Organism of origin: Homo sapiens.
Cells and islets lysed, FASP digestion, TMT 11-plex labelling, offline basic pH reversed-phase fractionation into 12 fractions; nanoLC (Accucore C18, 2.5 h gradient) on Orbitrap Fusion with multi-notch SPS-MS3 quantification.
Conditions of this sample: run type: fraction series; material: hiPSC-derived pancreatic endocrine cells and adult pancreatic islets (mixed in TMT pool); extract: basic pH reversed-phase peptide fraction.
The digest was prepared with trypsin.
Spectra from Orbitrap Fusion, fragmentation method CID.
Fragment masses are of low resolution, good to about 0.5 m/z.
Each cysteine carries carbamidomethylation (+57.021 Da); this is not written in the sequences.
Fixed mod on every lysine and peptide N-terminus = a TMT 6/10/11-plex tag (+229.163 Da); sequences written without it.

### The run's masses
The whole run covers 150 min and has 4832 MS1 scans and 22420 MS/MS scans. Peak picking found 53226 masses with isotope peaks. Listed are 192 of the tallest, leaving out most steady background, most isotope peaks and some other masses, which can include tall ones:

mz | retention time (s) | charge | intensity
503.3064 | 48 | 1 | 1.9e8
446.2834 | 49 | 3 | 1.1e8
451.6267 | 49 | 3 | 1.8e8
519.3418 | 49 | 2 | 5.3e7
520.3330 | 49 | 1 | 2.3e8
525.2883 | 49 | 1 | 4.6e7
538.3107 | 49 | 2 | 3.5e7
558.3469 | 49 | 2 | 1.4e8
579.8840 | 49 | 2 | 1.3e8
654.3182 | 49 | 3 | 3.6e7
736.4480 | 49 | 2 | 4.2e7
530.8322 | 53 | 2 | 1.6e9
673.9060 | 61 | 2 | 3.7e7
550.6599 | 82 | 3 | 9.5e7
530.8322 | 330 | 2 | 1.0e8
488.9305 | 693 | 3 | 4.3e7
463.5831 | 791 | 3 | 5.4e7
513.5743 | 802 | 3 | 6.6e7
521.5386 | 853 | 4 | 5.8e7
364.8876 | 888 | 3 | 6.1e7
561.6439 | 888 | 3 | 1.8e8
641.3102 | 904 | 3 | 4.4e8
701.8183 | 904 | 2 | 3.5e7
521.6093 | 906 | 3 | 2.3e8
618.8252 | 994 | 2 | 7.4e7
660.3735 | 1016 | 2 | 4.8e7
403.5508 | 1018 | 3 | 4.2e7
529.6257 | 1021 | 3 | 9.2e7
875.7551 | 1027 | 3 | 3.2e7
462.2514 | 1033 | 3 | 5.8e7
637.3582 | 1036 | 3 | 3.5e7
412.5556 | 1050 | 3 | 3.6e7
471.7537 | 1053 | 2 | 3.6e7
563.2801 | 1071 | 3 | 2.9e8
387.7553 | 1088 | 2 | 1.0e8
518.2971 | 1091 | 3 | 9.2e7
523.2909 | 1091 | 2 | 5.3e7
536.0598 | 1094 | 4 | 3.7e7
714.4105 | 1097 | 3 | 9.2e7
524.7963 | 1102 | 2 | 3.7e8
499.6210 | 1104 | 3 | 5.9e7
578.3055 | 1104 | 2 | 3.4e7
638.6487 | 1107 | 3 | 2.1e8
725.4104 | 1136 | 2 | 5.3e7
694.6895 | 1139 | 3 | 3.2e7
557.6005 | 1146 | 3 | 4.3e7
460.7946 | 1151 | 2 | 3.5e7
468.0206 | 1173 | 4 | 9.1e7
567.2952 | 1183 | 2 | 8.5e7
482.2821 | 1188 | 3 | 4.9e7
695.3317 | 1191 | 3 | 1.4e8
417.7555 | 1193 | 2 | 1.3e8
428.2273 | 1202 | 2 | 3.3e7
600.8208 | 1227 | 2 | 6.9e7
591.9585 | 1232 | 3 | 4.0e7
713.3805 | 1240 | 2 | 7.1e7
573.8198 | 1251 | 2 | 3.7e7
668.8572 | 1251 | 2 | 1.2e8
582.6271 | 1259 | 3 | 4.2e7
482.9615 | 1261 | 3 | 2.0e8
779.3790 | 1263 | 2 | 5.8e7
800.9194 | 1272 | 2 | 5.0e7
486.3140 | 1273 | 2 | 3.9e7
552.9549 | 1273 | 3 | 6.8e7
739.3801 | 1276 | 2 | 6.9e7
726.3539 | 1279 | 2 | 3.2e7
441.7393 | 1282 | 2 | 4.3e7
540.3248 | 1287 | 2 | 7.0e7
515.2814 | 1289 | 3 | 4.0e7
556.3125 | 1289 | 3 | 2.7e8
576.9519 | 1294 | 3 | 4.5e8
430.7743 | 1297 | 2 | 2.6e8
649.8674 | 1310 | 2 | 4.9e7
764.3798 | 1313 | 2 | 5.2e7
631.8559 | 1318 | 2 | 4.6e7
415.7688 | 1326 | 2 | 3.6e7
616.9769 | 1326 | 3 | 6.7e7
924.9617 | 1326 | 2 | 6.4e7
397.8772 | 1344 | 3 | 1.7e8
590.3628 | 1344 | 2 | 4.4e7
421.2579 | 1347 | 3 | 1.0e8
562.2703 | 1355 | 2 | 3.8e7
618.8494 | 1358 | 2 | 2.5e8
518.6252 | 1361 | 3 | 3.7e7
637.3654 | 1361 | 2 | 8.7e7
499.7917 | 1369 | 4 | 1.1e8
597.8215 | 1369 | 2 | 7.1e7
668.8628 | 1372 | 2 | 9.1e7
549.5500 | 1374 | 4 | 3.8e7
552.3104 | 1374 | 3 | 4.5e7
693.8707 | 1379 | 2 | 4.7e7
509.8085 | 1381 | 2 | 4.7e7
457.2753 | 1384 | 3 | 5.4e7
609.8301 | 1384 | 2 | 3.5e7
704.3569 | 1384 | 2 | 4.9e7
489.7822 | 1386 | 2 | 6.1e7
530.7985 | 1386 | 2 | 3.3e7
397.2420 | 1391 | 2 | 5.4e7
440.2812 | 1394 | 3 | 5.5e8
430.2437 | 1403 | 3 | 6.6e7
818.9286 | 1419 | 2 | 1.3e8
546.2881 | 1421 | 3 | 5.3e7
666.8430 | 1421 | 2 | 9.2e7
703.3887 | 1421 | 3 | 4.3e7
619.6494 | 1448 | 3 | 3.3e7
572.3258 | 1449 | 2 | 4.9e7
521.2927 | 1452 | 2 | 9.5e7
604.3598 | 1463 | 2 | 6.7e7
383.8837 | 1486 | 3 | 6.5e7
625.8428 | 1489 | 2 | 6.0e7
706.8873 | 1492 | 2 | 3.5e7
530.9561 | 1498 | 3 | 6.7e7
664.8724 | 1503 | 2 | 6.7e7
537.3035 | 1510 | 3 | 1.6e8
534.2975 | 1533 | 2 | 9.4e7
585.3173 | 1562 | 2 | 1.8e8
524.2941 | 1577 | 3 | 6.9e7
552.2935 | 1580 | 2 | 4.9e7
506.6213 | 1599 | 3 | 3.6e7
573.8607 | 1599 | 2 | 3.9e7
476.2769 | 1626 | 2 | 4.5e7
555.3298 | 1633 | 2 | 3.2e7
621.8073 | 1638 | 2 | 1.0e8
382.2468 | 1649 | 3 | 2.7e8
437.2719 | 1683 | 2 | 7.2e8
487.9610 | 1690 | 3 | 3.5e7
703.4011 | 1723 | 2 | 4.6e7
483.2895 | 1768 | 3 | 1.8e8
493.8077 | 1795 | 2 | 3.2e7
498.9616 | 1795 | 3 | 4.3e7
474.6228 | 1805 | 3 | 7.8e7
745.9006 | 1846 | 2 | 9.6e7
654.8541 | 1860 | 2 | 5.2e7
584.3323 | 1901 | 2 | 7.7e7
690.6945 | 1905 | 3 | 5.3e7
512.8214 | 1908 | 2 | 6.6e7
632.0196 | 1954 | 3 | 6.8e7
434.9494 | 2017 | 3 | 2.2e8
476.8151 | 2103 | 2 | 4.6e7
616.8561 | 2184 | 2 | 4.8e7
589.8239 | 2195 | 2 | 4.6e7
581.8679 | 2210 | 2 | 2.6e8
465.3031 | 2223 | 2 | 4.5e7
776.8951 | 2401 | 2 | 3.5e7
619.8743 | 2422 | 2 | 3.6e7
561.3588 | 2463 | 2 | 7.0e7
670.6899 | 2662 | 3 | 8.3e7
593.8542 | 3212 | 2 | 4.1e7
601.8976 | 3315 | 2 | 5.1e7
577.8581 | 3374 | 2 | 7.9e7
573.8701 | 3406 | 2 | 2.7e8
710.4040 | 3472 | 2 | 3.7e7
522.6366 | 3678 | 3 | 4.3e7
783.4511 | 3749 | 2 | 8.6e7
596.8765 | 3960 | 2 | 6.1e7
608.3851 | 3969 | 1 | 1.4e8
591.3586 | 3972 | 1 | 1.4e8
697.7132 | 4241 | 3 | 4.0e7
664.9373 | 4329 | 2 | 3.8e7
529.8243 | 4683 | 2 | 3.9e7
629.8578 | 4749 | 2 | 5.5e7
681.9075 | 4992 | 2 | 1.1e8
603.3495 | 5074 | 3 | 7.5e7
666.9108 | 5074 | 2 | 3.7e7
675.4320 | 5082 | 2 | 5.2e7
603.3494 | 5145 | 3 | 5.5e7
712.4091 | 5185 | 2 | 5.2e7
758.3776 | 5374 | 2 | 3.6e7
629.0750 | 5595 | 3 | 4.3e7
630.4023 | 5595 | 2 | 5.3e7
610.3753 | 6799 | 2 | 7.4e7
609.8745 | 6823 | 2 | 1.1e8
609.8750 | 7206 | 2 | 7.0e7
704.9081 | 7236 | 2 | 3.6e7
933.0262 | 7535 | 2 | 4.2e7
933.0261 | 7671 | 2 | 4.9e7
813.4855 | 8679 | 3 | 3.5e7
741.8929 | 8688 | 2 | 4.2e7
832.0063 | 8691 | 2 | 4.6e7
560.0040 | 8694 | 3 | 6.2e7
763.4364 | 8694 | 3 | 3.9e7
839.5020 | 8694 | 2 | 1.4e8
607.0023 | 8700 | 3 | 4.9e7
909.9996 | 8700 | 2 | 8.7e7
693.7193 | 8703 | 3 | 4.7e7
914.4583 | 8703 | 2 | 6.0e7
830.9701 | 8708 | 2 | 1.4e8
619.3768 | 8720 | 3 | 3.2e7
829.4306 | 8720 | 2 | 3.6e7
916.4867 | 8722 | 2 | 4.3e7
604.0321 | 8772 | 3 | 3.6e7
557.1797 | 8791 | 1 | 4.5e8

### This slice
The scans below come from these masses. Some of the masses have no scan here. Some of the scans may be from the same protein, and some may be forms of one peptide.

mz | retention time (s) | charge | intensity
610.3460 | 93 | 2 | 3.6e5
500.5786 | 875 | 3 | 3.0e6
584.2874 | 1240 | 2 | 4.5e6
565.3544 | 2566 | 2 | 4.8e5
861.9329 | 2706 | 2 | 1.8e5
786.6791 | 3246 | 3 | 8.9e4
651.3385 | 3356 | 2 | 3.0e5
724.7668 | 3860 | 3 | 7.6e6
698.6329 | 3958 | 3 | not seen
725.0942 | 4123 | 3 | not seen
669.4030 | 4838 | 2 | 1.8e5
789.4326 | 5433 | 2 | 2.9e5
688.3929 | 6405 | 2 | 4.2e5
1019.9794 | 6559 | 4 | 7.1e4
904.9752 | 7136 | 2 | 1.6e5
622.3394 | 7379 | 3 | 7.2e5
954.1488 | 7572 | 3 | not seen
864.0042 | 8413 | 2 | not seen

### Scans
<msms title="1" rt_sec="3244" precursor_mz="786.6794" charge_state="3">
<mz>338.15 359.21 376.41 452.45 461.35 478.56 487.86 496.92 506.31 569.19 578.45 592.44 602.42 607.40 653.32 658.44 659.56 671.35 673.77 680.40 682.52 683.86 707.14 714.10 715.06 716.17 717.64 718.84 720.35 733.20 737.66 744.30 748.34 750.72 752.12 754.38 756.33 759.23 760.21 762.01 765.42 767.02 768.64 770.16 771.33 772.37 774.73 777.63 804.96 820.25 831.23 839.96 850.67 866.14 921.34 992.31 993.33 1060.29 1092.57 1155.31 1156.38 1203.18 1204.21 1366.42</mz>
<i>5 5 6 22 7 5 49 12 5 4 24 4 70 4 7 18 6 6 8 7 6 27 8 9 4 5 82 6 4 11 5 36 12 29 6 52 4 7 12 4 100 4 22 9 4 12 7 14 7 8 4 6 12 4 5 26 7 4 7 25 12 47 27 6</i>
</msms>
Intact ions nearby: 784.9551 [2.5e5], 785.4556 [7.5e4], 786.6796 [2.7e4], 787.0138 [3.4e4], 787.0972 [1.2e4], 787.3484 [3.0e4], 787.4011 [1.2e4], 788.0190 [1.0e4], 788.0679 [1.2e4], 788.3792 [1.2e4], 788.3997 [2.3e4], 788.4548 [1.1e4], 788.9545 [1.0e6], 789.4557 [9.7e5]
Assignments: 338.15 [y2 +YR], 744.30 [y5 +YQD], 831.23 [y6 +S], 1203.18 [y9 +PCD], 602.42 [y9++], 1366.42 [y10 +Y], 683.86 [y10++], 770.16 [y12++ +TA], 359.21 [b1 +E], 707.14 [b4 +SCT], 820.25 [b5 +I], 921.34 [b6 +T], 992.31 [b7 +A], 1155.31 [b8 +Y], 578.45 [b8++], 1092.57 [b16++], 569.19 [b8-H2O++], 993.33 [b7 isotope], 1156.38 [b8 isotope], 1204.21 [y9 isotope]
Putative IDs: {"ESCTITAYPCDSYQDYR": "almost certain, 99%"}
Protein: Lipase member H (LIPH, Q8WWY8)

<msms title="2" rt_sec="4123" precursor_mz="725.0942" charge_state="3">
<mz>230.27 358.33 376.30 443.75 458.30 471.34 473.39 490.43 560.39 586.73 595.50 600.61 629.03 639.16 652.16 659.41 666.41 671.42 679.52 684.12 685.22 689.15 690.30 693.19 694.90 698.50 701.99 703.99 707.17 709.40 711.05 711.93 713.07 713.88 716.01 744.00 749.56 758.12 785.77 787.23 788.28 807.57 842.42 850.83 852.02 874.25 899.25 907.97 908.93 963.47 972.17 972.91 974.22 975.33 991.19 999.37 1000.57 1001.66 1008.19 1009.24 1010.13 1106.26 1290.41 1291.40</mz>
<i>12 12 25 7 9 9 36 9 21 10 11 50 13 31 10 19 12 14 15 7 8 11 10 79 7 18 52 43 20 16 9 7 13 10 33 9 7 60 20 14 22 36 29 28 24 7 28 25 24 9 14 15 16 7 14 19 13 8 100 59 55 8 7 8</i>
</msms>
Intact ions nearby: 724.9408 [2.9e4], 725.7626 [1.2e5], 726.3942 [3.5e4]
Assignments: 376.30 [y1 +K], 473.39 [y2 +P], 560.39 [y3 +S], 659.41 [y4 +V], 666.41 [y8++], 471.34 [b2 +QI], 842.42 [b5 +EEL], 600.61 [b6++ +K], 629.03 [b7++ +G], 693.19 [b8++ +Q(+0.98)], 758.12 [b9++ +E], 807.57 [b10++ +V], 358.33 [b1 or y1-H2O]
Putative IDs: {"QIEELKGQ(+0.98)EVSPK": "almost certain, 98%"}
Protein: Ubiquitin carboxyl-terminal hydrolase isozyme L1 (UCHL1, P09936)

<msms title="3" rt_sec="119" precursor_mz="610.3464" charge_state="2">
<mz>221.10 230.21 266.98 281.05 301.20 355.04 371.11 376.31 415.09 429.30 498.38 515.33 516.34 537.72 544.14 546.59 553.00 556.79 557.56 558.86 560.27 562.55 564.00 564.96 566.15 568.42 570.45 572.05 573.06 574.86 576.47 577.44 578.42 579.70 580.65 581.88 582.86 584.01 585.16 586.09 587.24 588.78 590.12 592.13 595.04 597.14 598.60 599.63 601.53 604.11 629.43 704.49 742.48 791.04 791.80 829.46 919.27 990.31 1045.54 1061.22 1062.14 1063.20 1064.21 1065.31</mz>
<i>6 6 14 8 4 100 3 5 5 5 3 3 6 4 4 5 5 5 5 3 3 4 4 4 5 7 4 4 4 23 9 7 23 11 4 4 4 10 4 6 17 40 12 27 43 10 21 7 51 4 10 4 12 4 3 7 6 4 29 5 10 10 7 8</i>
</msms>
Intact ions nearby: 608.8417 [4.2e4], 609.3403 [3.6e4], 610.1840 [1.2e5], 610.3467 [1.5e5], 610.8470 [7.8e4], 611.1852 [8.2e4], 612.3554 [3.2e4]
Assignments: 704.49 [y6], 301.20 [b1 +A], 429.30 [b2 +Q], 516.34 [b3 +S], 629.43 [b4 +L], 742.48 [b5 +L], 829.46 [b6 +S], 1045.54 [b8 +TD], 498.38 [b3-H2O], 601.53 [parent-H2O++]
Putative IDs: {"AQSLLSTDR": "almost certain, 99%"}
Protein: 26S proteasome non-ATPase regulatory subunit 11 (PSMD11, O00231)

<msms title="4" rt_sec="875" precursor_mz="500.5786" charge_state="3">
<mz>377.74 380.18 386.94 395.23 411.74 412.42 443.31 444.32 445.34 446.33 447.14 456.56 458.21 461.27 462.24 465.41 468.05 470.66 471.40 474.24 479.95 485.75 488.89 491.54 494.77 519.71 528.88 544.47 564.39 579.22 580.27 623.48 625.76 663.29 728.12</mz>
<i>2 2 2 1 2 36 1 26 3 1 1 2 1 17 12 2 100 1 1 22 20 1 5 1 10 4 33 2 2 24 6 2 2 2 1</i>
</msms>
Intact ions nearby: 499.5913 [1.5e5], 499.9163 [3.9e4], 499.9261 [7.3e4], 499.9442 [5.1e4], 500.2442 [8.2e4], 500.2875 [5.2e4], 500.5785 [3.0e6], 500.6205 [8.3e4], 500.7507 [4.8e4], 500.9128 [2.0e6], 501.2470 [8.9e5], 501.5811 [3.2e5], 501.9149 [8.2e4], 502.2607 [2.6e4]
Assignments: -
Putative IDs: no confident match

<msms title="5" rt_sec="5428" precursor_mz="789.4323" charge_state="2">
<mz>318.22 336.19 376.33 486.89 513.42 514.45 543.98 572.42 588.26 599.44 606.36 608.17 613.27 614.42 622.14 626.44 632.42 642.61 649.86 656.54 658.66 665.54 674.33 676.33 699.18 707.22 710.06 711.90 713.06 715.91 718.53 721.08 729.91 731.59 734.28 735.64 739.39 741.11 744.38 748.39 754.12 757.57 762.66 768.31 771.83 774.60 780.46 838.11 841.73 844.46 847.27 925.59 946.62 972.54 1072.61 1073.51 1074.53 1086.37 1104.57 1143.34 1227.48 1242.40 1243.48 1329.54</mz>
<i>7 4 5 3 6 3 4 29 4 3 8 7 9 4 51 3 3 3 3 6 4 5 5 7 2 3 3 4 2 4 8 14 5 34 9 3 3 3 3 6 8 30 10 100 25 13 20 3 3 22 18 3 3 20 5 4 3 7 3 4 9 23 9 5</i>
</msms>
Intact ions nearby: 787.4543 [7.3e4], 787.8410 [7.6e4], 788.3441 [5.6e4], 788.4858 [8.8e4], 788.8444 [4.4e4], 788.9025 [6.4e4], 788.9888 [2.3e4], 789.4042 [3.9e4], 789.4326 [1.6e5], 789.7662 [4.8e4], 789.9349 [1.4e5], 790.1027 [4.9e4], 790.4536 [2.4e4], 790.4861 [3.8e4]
Assignments: 336.19 [y3 +SET], 606.36 [y6 +NGV], 734.28 [y7 +Q], 847.27 [y8 +L], 946.62 [y9 +V], 632.42 [b4], 731.59 [b5 +V], 844.46 [b6 +L], 972.54 [b7 +Q], 1329.54 [b11], 588.26 [y6-H2O], 513.42 [b3-H2O], 780.46 [parent-H2O++]
Putative IDs: {"LTSTVLQNGVSET": "almost certain, 99%"}
Protein: RNA polymerase II-associated protein 1 (RPAP1, Q9BWH6)

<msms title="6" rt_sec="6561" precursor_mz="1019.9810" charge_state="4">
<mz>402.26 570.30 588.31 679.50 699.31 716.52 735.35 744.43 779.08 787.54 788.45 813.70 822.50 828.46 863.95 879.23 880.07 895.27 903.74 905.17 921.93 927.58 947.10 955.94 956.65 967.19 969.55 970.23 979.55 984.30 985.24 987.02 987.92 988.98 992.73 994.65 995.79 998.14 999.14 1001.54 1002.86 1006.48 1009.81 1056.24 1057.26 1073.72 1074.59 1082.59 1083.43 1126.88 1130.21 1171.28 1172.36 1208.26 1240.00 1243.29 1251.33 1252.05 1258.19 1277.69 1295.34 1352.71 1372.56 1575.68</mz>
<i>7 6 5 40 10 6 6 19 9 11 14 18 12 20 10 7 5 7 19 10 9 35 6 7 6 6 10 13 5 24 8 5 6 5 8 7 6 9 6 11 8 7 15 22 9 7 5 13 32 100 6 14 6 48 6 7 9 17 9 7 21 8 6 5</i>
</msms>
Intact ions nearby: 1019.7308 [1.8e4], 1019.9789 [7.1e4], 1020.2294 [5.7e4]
Assignments: 588.31 [y6], 879.23 [y8 +YQ], 970.23 [y17++], 679.50 [y18+++ +P], 1208.26 [y21++ +YSE], 1252.05 [y22++ +S], 1295.34 [y23++ +S], 1352.71 [y24++ +D], 402.26 [b2 +AT], 699.31 [b5 +PAE], 828.46 [b6 +E], 927.58 [b7 +V], 1056.24 [b8 +E], 1171.28 [b9 +D], 1372.56 [b11 +SN], 744.43 [b12++ +D], 863.95 [y23+++ or y15++], 1083.43 [y19++ or y29+++], 1126.88 [y20++ or y30+++], 880.07 [y8 isotope], 1057.26 [b8 isotope], 1172.36 [b9 isotope]
Putative IDs: {"ATPAEEVEDSNDSSYSEPPDVQQQLNHYQSAALAR isolated at M+1": "highly likely, 95%"}
Protein: Zinc finger protein 462 (ZNF462, Q96JM2)

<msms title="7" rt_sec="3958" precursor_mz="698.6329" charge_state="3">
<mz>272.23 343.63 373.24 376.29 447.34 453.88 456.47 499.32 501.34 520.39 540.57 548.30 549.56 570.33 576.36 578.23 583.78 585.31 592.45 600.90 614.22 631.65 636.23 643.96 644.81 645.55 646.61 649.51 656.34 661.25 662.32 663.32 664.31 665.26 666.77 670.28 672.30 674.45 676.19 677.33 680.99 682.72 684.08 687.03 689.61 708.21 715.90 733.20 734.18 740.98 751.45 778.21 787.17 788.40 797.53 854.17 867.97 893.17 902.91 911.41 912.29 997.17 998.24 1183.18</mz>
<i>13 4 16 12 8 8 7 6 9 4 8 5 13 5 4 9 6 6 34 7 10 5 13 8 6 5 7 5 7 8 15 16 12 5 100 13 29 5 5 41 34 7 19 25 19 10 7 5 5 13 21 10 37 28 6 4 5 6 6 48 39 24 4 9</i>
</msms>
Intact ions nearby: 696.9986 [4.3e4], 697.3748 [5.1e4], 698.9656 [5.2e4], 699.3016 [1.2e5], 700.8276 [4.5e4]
Assignments: 272.23 [y2 +PR], 373.24 [y3 +T], 501.34 [y4 +Q], 664.31 [y5 +Y], 751.45 [y6 +S], 376.29 [y6++], 911.41 [y7 +C], 549.56 [y8++ +W], 614.22 [y9++ +E], 548.30 [b3 +GNF], 708.21 [b4 +C], 592.45 [b7++ +CEW], 672.30 [b8++ +C], 715.90 [b9++ +S], 797.53 [b10++ +Y], 663.32 [b8-H2O++], 902.91 [b12-H2O++], 520.39 [a3], 665.26 [y5 isotope]
Putative IDs: {"GNFCCEWCSYQTPR": "almost certain, 99%"}
Protein: Zinc finger protein 462 (ZNF462, Q96JM2)

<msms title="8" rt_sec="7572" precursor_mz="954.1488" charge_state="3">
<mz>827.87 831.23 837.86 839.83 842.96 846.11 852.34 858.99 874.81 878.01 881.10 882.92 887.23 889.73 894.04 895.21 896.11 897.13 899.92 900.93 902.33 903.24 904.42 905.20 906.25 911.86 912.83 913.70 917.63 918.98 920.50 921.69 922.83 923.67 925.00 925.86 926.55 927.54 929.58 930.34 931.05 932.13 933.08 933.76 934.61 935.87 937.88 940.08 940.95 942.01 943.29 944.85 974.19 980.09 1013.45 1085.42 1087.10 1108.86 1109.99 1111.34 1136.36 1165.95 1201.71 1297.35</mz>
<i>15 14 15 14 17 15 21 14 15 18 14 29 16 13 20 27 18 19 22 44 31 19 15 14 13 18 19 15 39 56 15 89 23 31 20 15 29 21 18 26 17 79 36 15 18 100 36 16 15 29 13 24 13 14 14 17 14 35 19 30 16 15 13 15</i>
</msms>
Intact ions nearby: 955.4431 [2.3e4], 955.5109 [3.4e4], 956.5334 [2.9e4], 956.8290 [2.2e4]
Assignments: -
Putative IDs: unidentified

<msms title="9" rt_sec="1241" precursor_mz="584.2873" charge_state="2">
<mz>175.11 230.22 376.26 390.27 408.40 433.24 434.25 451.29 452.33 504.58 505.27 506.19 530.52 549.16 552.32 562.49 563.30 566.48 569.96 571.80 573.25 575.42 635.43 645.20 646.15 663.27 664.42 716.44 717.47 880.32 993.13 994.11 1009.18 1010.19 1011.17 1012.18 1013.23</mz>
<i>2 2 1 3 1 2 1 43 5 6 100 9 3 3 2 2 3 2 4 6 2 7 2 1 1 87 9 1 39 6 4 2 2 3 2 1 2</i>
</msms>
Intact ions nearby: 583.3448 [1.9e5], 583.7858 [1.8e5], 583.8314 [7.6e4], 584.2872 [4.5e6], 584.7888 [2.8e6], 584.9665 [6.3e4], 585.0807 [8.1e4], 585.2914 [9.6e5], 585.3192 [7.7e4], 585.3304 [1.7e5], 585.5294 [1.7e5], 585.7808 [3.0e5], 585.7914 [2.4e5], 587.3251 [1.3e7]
Assignments: 451.29 [y3 +YLR], 663.27 [y5 +PD], 390.27 [b1 +C], 505.27 [b2 +D], 717.47 [b4 +PD], 880.32 [b5 +Y], 549.16 [y4-NH3], 575.42 [parent-H2O++], 452.33 [y3 isotope], 506.19 [b2 isotope], 664.42 [y5 isotope]
Putative IDs: {"CDPDYLR": "almost certain, 99%"}
Protein: CKLF-like MARVEL transmembrane domain-containing protein 4 (CMTM4, Q8IZR5)

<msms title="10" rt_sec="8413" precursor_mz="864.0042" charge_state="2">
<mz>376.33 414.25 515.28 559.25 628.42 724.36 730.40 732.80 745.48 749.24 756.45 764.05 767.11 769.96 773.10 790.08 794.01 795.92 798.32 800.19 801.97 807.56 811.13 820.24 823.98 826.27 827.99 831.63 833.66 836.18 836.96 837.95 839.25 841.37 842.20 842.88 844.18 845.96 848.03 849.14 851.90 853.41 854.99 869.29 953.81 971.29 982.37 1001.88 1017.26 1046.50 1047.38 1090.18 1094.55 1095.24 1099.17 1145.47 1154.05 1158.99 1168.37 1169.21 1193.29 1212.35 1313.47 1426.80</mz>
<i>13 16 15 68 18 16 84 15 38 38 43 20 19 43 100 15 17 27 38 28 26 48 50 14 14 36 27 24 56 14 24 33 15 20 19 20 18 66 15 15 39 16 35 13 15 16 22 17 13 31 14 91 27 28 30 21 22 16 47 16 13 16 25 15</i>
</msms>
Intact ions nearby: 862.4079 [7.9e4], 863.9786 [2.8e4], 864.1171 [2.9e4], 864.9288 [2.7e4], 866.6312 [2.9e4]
Assignments: 559.25 [y5], 745.48 [y7 +AD], 971.29 [y9 +LL], 1313.47 [y12 +TIQ], 1426.80 [y13 +L], 414.25 [b2 +AL], 515.28 [b3 +T], 628.42 [b4 +I], 756.45 [b5 +Q], 869.29 [b6 +L], 841.37 [y8-NH3 or a6], 854.99 [parent-H2O++]
Putative IDs: {"ALTIQLLADAQQGR": "almost certain, 99%"}
Protein: E3 ubiquitin-protein ligase TRIM71 (TRIM71, Q2Q1W2)

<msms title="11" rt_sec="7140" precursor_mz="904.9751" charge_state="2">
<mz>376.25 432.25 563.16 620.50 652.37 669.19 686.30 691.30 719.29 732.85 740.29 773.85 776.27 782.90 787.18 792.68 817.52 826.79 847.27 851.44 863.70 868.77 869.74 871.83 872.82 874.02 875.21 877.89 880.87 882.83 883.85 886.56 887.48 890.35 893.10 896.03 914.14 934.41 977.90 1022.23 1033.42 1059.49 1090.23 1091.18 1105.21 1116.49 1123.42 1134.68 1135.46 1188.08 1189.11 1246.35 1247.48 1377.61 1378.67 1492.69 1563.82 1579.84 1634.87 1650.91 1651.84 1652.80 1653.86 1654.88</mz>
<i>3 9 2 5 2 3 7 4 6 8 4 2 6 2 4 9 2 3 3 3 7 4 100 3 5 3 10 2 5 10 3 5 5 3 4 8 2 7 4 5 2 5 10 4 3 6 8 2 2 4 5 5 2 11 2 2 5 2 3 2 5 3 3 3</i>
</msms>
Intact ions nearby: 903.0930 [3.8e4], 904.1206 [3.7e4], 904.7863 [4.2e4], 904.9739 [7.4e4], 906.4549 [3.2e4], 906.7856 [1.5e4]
Assignments: 686.30 [y6], 934.41 [y8 +FT], 1033.42 [y9 +V], 1090.23 [y10 +G], 1377.61 [y13 +MGV], 1492.69 [y14 +D], 432.25 [b2 +SD], 563.16 [b3 +M], 719.29 [b5 +GV], 776.27 [b6 +G], 875.21 [b7 +V], 1022.23 [b8 +F], 1123.42 [b9 +T], 1563.82 [b13], 1634.87 [b14 +A], 669.19 [y6-NH3], 691.30 [a5], 896.03 [parent-H2O++], 1091.18 [y10 isotope], 1378.67 [y13 isotope]
Putative IDs: {"SDMGVGVFTPTIEAR": "almost certain, 99%"}
Protein: Receptor-type tyrosine-protein phosphatase F (PTPRF, P10586)

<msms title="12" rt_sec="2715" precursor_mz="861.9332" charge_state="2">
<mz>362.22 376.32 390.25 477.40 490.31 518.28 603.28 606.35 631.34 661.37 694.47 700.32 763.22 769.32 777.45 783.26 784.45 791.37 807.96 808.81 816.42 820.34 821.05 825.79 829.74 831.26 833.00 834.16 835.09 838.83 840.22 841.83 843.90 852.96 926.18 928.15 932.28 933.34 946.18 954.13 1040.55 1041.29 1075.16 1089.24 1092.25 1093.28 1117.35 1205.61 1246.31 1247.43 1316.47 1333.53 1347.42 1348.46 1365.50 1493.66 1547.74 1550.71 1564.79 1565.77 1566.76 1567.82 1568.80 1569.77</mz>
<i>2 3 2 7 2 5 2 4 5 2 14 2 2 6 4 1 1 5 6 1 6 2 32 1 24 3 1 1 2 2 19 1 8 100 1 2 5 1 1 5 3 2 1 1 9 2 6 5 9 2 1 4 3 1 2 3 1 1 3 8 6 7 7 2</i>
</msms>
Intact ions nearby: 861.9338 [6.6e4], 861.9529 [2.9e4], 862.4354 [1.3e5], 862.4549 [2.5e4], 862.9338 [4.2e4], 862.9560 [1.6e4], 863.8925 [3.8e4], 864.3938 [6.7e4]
Assignments: 376.32 [y1 +K], 477.40 [y2 +T], 606.35 [y3 +E], 769.32 [y4 +Y], 932.28 [y5 +Y], 1092.25 [y6 +C], 1205.61 [y7 +L], 1333.53 [y8 +Q], 390.25 [b1 +C], 518.28 [b2 +Q], 631.34 [b3 +L], 791.37 [b4 +C], 1117.35 [b6 +YY], 1246.31 [b7 +E], 1347.42 [b8 +T], 852.96 [parent-H2O++], 933.34 [y5 isotope], 1093.28 [y6 isotope], 1247.43 [b7 isotope], 1348.46 [b8 isotope]
Putative IDs: {"CQLCYYETK": "almost certain, 99%"}
Protein: Zinc finger protein 462 (ZNF462, Q96JM2)

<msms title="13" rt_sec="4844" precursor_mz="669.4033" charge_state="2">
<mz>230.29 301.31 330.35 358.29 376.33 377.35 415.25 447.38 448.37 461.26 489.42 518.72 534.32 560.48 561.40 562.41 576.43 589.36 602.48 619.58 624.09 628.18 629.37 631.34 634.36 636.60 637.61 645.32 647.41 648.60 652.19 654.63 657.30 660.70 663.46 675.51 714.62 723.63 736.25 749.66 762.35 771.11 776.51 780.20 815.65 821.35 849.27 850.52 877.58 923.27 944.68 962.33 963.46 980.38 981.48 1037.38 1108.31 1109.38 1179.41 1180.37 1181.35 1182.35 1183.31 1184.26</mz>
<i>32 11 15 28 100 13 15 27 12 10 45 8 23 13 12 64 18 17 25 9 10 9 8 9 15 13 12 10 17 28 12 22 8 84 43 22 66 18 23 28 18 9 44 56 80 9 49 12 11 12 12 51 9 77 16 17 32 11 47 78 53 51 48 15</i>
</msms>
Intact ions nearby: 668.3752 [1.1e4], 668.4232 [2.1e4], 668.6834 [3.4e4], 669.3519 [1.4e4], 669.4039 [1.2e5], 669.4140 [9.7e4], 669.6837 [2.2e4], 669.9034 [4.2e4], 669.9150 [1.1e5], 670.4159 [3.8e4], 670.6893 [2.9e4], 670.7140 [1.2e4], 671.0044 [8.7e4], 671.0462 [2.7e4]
Assignments: 376.33 [y1 +K], 489.42 [y2 +I], 602.48 [y3 +L], 749.66 [y4 +F], 877.58 [y5 +Q], 301.31 [b1 +A], 461.26 [b2 +C], 589.36 [b3 +Q], 736.25 [b4 +F], 849.27 [b5 +L], 962.33 [b6 +I], 358.29 [y1-H2O], 944.68 [b6-H2O], 660.70 [parent-H2O++], 377.35 [y1 isotope], 963.46 [b6 isotope]
Putative IDs: {"ACQFLIK": "almost certain, 99%"}
Protein: General transcription and DNA repair factor IIH helicase/translocase subunit XPB (ERCC3, P19447)

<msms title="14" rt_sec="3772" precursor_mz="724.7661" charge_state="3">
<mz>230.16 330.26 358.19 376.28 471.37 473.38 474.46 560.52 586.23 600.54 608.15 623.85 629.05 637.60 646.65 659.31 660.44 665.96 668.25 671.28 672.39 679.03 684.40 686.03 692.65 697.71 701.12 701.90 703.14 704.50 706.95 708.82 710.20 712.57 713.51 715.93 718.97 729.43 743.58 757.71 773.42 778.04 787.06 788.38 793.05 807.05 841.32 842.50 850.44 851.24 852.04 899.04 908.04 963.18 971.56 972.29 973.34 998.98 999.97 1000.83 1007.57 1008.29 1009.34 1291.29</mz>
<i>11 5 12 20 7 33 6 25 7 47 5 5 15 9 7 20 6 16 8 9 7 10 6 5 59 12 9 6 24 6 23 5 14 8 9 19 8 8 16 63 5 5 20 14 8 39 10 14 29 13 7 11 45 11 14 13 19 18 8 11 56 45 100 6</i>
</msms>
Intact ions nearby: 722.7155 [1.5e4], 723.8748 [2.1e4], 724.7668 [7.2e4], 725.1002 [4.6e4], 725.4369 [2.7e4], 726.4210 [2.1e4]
Against scan 2, the neutral mass is about 0.98 Da lighter. Shared peaks include scan 2's b5, b7++, b9++, y1, y2, y3, y4 and y8++.
Assignments: 376.28 [y1 +K], 473.38 [y2 +P], 560.52 [y3 +S], 659.31 [y4 +V], 788.38 [y5 +E], 665.96 [y8++ +KGQ], 787.06 [y10++ +EL], 908.04 [y12++ +IE], 358.19 [b1 +Q], 471.37 [b2 +I], 729.43 [b4 +EE], 842.50 [b5 +L], 629.05 [b7++ +KG], 692.65 [b8++ +Q], 757.71 [b9++ +E], 807.05 [b10++ +V], 850.44 [b11++ +S], 713.51 [y9-H2O++], 778.04 [y10-H2O++], 600.54 [b6++ or b3], 899.04 [b12++ or y12-H2O++], 718.97 [parent-H2O+++], 474.46 [y2 isotope], 660.44 [y4 isotope]
Putative IDs: {"QIEELKGQEVSPK": "almost certain, 99%"}
Protein: Ubiquitin carboxyl-terminal hydrolase isozyme L1 (UCHL1, P09936)

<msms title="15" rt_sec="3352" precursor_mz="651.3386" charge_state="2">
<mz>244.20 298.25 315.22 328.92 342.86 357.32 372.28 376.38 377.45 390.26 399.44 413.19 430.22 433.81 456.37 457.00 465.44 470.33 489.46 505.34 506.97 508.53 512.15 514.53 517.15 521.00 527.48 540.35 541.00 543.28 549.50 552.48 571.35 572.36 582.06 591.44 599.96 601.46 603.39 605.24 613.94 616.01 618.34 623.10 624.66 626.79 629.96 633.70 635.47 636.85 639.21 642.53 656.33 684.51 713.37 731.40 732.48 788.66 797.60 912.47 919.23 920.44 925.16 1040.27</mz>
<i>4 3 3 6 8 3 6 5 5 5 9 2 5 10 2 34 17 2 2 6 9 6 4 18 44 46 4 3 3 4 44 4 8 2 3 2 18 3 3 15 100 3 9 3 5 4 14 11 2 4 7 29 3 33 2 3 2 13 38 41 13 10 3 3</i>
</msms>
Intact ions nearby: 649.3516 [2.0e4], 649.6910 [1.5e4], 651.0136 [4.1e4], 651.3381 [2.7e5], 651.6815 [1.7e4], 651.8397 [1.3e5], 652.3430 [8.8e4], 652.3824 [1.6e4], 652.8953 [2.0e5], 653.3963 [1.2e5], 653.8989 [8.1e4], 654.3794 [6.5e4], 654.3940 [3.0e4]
Assignments: 390.26 [y4], 505.34 [y5 +D], 618.34 [y6 +L], 731.40 [y7 +I], 788.66 [y8 +G], 514.53 [b2 +FH], 571.35 [b3 +G], 684.51 [b4 +I], 797.60 [b5 +L], 399.44 [b5++], 912.47 [b6 +D], 457.00 [b6++], 521.00 [b7++ +Q], 549.50 [b8++ +G], 613.94 [b9++ +E], 244.20 [y3-H2O], 372.28 [y4-H2O], 713.37 [y7-H2O], 543.28 [a3], 642.53 [parent-H2O++], 572.36 [b3 isotope]
Putative IDs: {"FHGILDQGEG": "almost certain, 99%"}
Protein: 26S proteasome non-ATPase regulatory subunit 11 (PSMD11, O00231)

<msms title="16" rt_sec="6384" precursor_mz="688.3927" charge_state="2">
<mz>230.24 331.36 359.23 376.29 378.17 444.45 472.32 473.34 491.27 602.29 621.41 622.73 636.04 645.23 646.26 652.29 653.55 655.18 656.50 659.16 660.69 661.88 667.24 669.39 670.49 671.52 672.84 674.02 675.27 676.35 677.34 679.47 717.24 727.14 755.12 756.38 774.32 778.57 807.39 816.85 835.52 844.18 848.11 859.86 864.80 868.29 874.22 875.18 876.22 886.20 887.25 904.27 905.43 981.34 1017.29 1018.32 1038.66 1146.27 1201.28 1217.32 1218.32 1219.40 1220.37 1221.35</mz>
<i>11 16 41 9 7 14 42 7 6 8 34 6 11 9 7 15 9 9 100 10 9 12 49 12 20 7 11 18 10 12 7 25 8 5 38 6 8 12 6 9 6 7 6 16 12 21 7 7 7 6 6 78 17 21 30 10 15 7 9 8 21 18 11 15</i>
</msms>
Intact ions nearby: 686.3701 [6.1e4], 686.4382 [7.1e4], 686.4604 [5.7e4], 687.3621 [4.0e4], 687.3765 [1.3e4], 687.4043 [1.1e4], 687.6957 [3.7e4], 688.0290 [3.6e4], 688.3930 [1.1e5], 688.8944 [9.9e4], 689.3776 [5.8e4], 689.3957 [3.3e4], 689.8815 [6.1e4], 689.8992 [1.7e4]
Assignments: 621.41 [y5], 807.39 [y7 +GE], 904.27 [y8 +P], 1017.29 [y9 +L], 359.23 [b1 +E], 472.32 [b2 +L], 755.12 [b5 +PGE], 868.29 [b6 +L], 981.34 [b7 +L], 1201.28 [b9 +GY], 886.20 [y8-H2O], 887.25 [y8-NH3], 727.14 [a5], 679.47 [parent-H2O++], 473.34 [b2 isotope], 905.43 [y8 isotope], 1018.32 [y9 isotope]
Putative IDs: {"ELPGELLGYR": "almost certain, 99%"}
Protein: Receptor-type tyrosine-protein phosphatase F (PTPRF, P10586)

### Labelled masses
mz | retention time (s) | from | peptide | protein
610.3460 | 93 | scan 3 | AQSLLSTDR | PSMD11
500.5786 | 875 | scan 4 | no label | -
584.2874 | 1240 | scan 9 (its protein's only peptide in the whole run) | CDPDYLR | CMTM4 (rests on one peptide)
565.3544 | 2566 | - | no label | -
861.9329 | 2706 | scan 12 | CQLCYYETK | ZNF462
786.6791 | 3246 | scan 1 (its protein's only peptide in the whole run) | ESCTITAYPCDSYQDYR | LIPH (rests on one peptide)
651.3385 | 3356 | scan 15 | FHGILDQGEG | PSMD11
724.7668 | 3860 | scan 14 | QIEELKGQEVSPK | UCHL1
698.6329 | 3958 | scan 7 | GNFCCEWCSYQTPR | ZNF462
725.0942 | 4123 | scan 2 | QIEELKGQ(+0.98)EVSPK | UCHL1
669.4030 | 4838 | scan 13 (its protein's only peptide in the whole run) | ACQFLIK | ERCC3 (rests on one peptide)
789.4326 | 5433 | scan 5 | LTSTVLQNGVSET | RPAP1
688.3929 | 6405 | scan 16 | ELPGELLGYR | PTPRF
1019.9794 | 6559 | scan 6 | ATPAEEVEDSNDSSYSEPPDVQQQLNHYQSAALAR isolated at M+1 | ZNF462
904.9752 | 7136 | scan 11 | SDMGVGVFTPTIEAR | PTPRF
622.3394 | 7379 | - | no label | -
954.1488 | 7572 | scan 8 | no label | -
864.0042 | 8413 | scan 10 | ALTIQLLADAQQGR | TRIM71

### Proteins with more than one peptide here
- Scans 3 and 15: 2 peptides of 26S proteasome non-ATPase regulatory subunit 11 (PSMD11, O00231). These scans cover residues 12-20 and 374-383 of its 422 residues.
- Scans 6, 7 and 12: 3 peptides of Zinc finger protein 462 (ZNF462, Q96JM2). These scans cover residues 241-254, 2132-2166 and 2330-2338 of its 2506 residues.
- Scans 11 and 16: 2 peptides of Receptor-type tyrosine-protein phosphatase F (PTPRF, P10586). These scans cover residues 586-600 and 845-854 of its 1907 residues.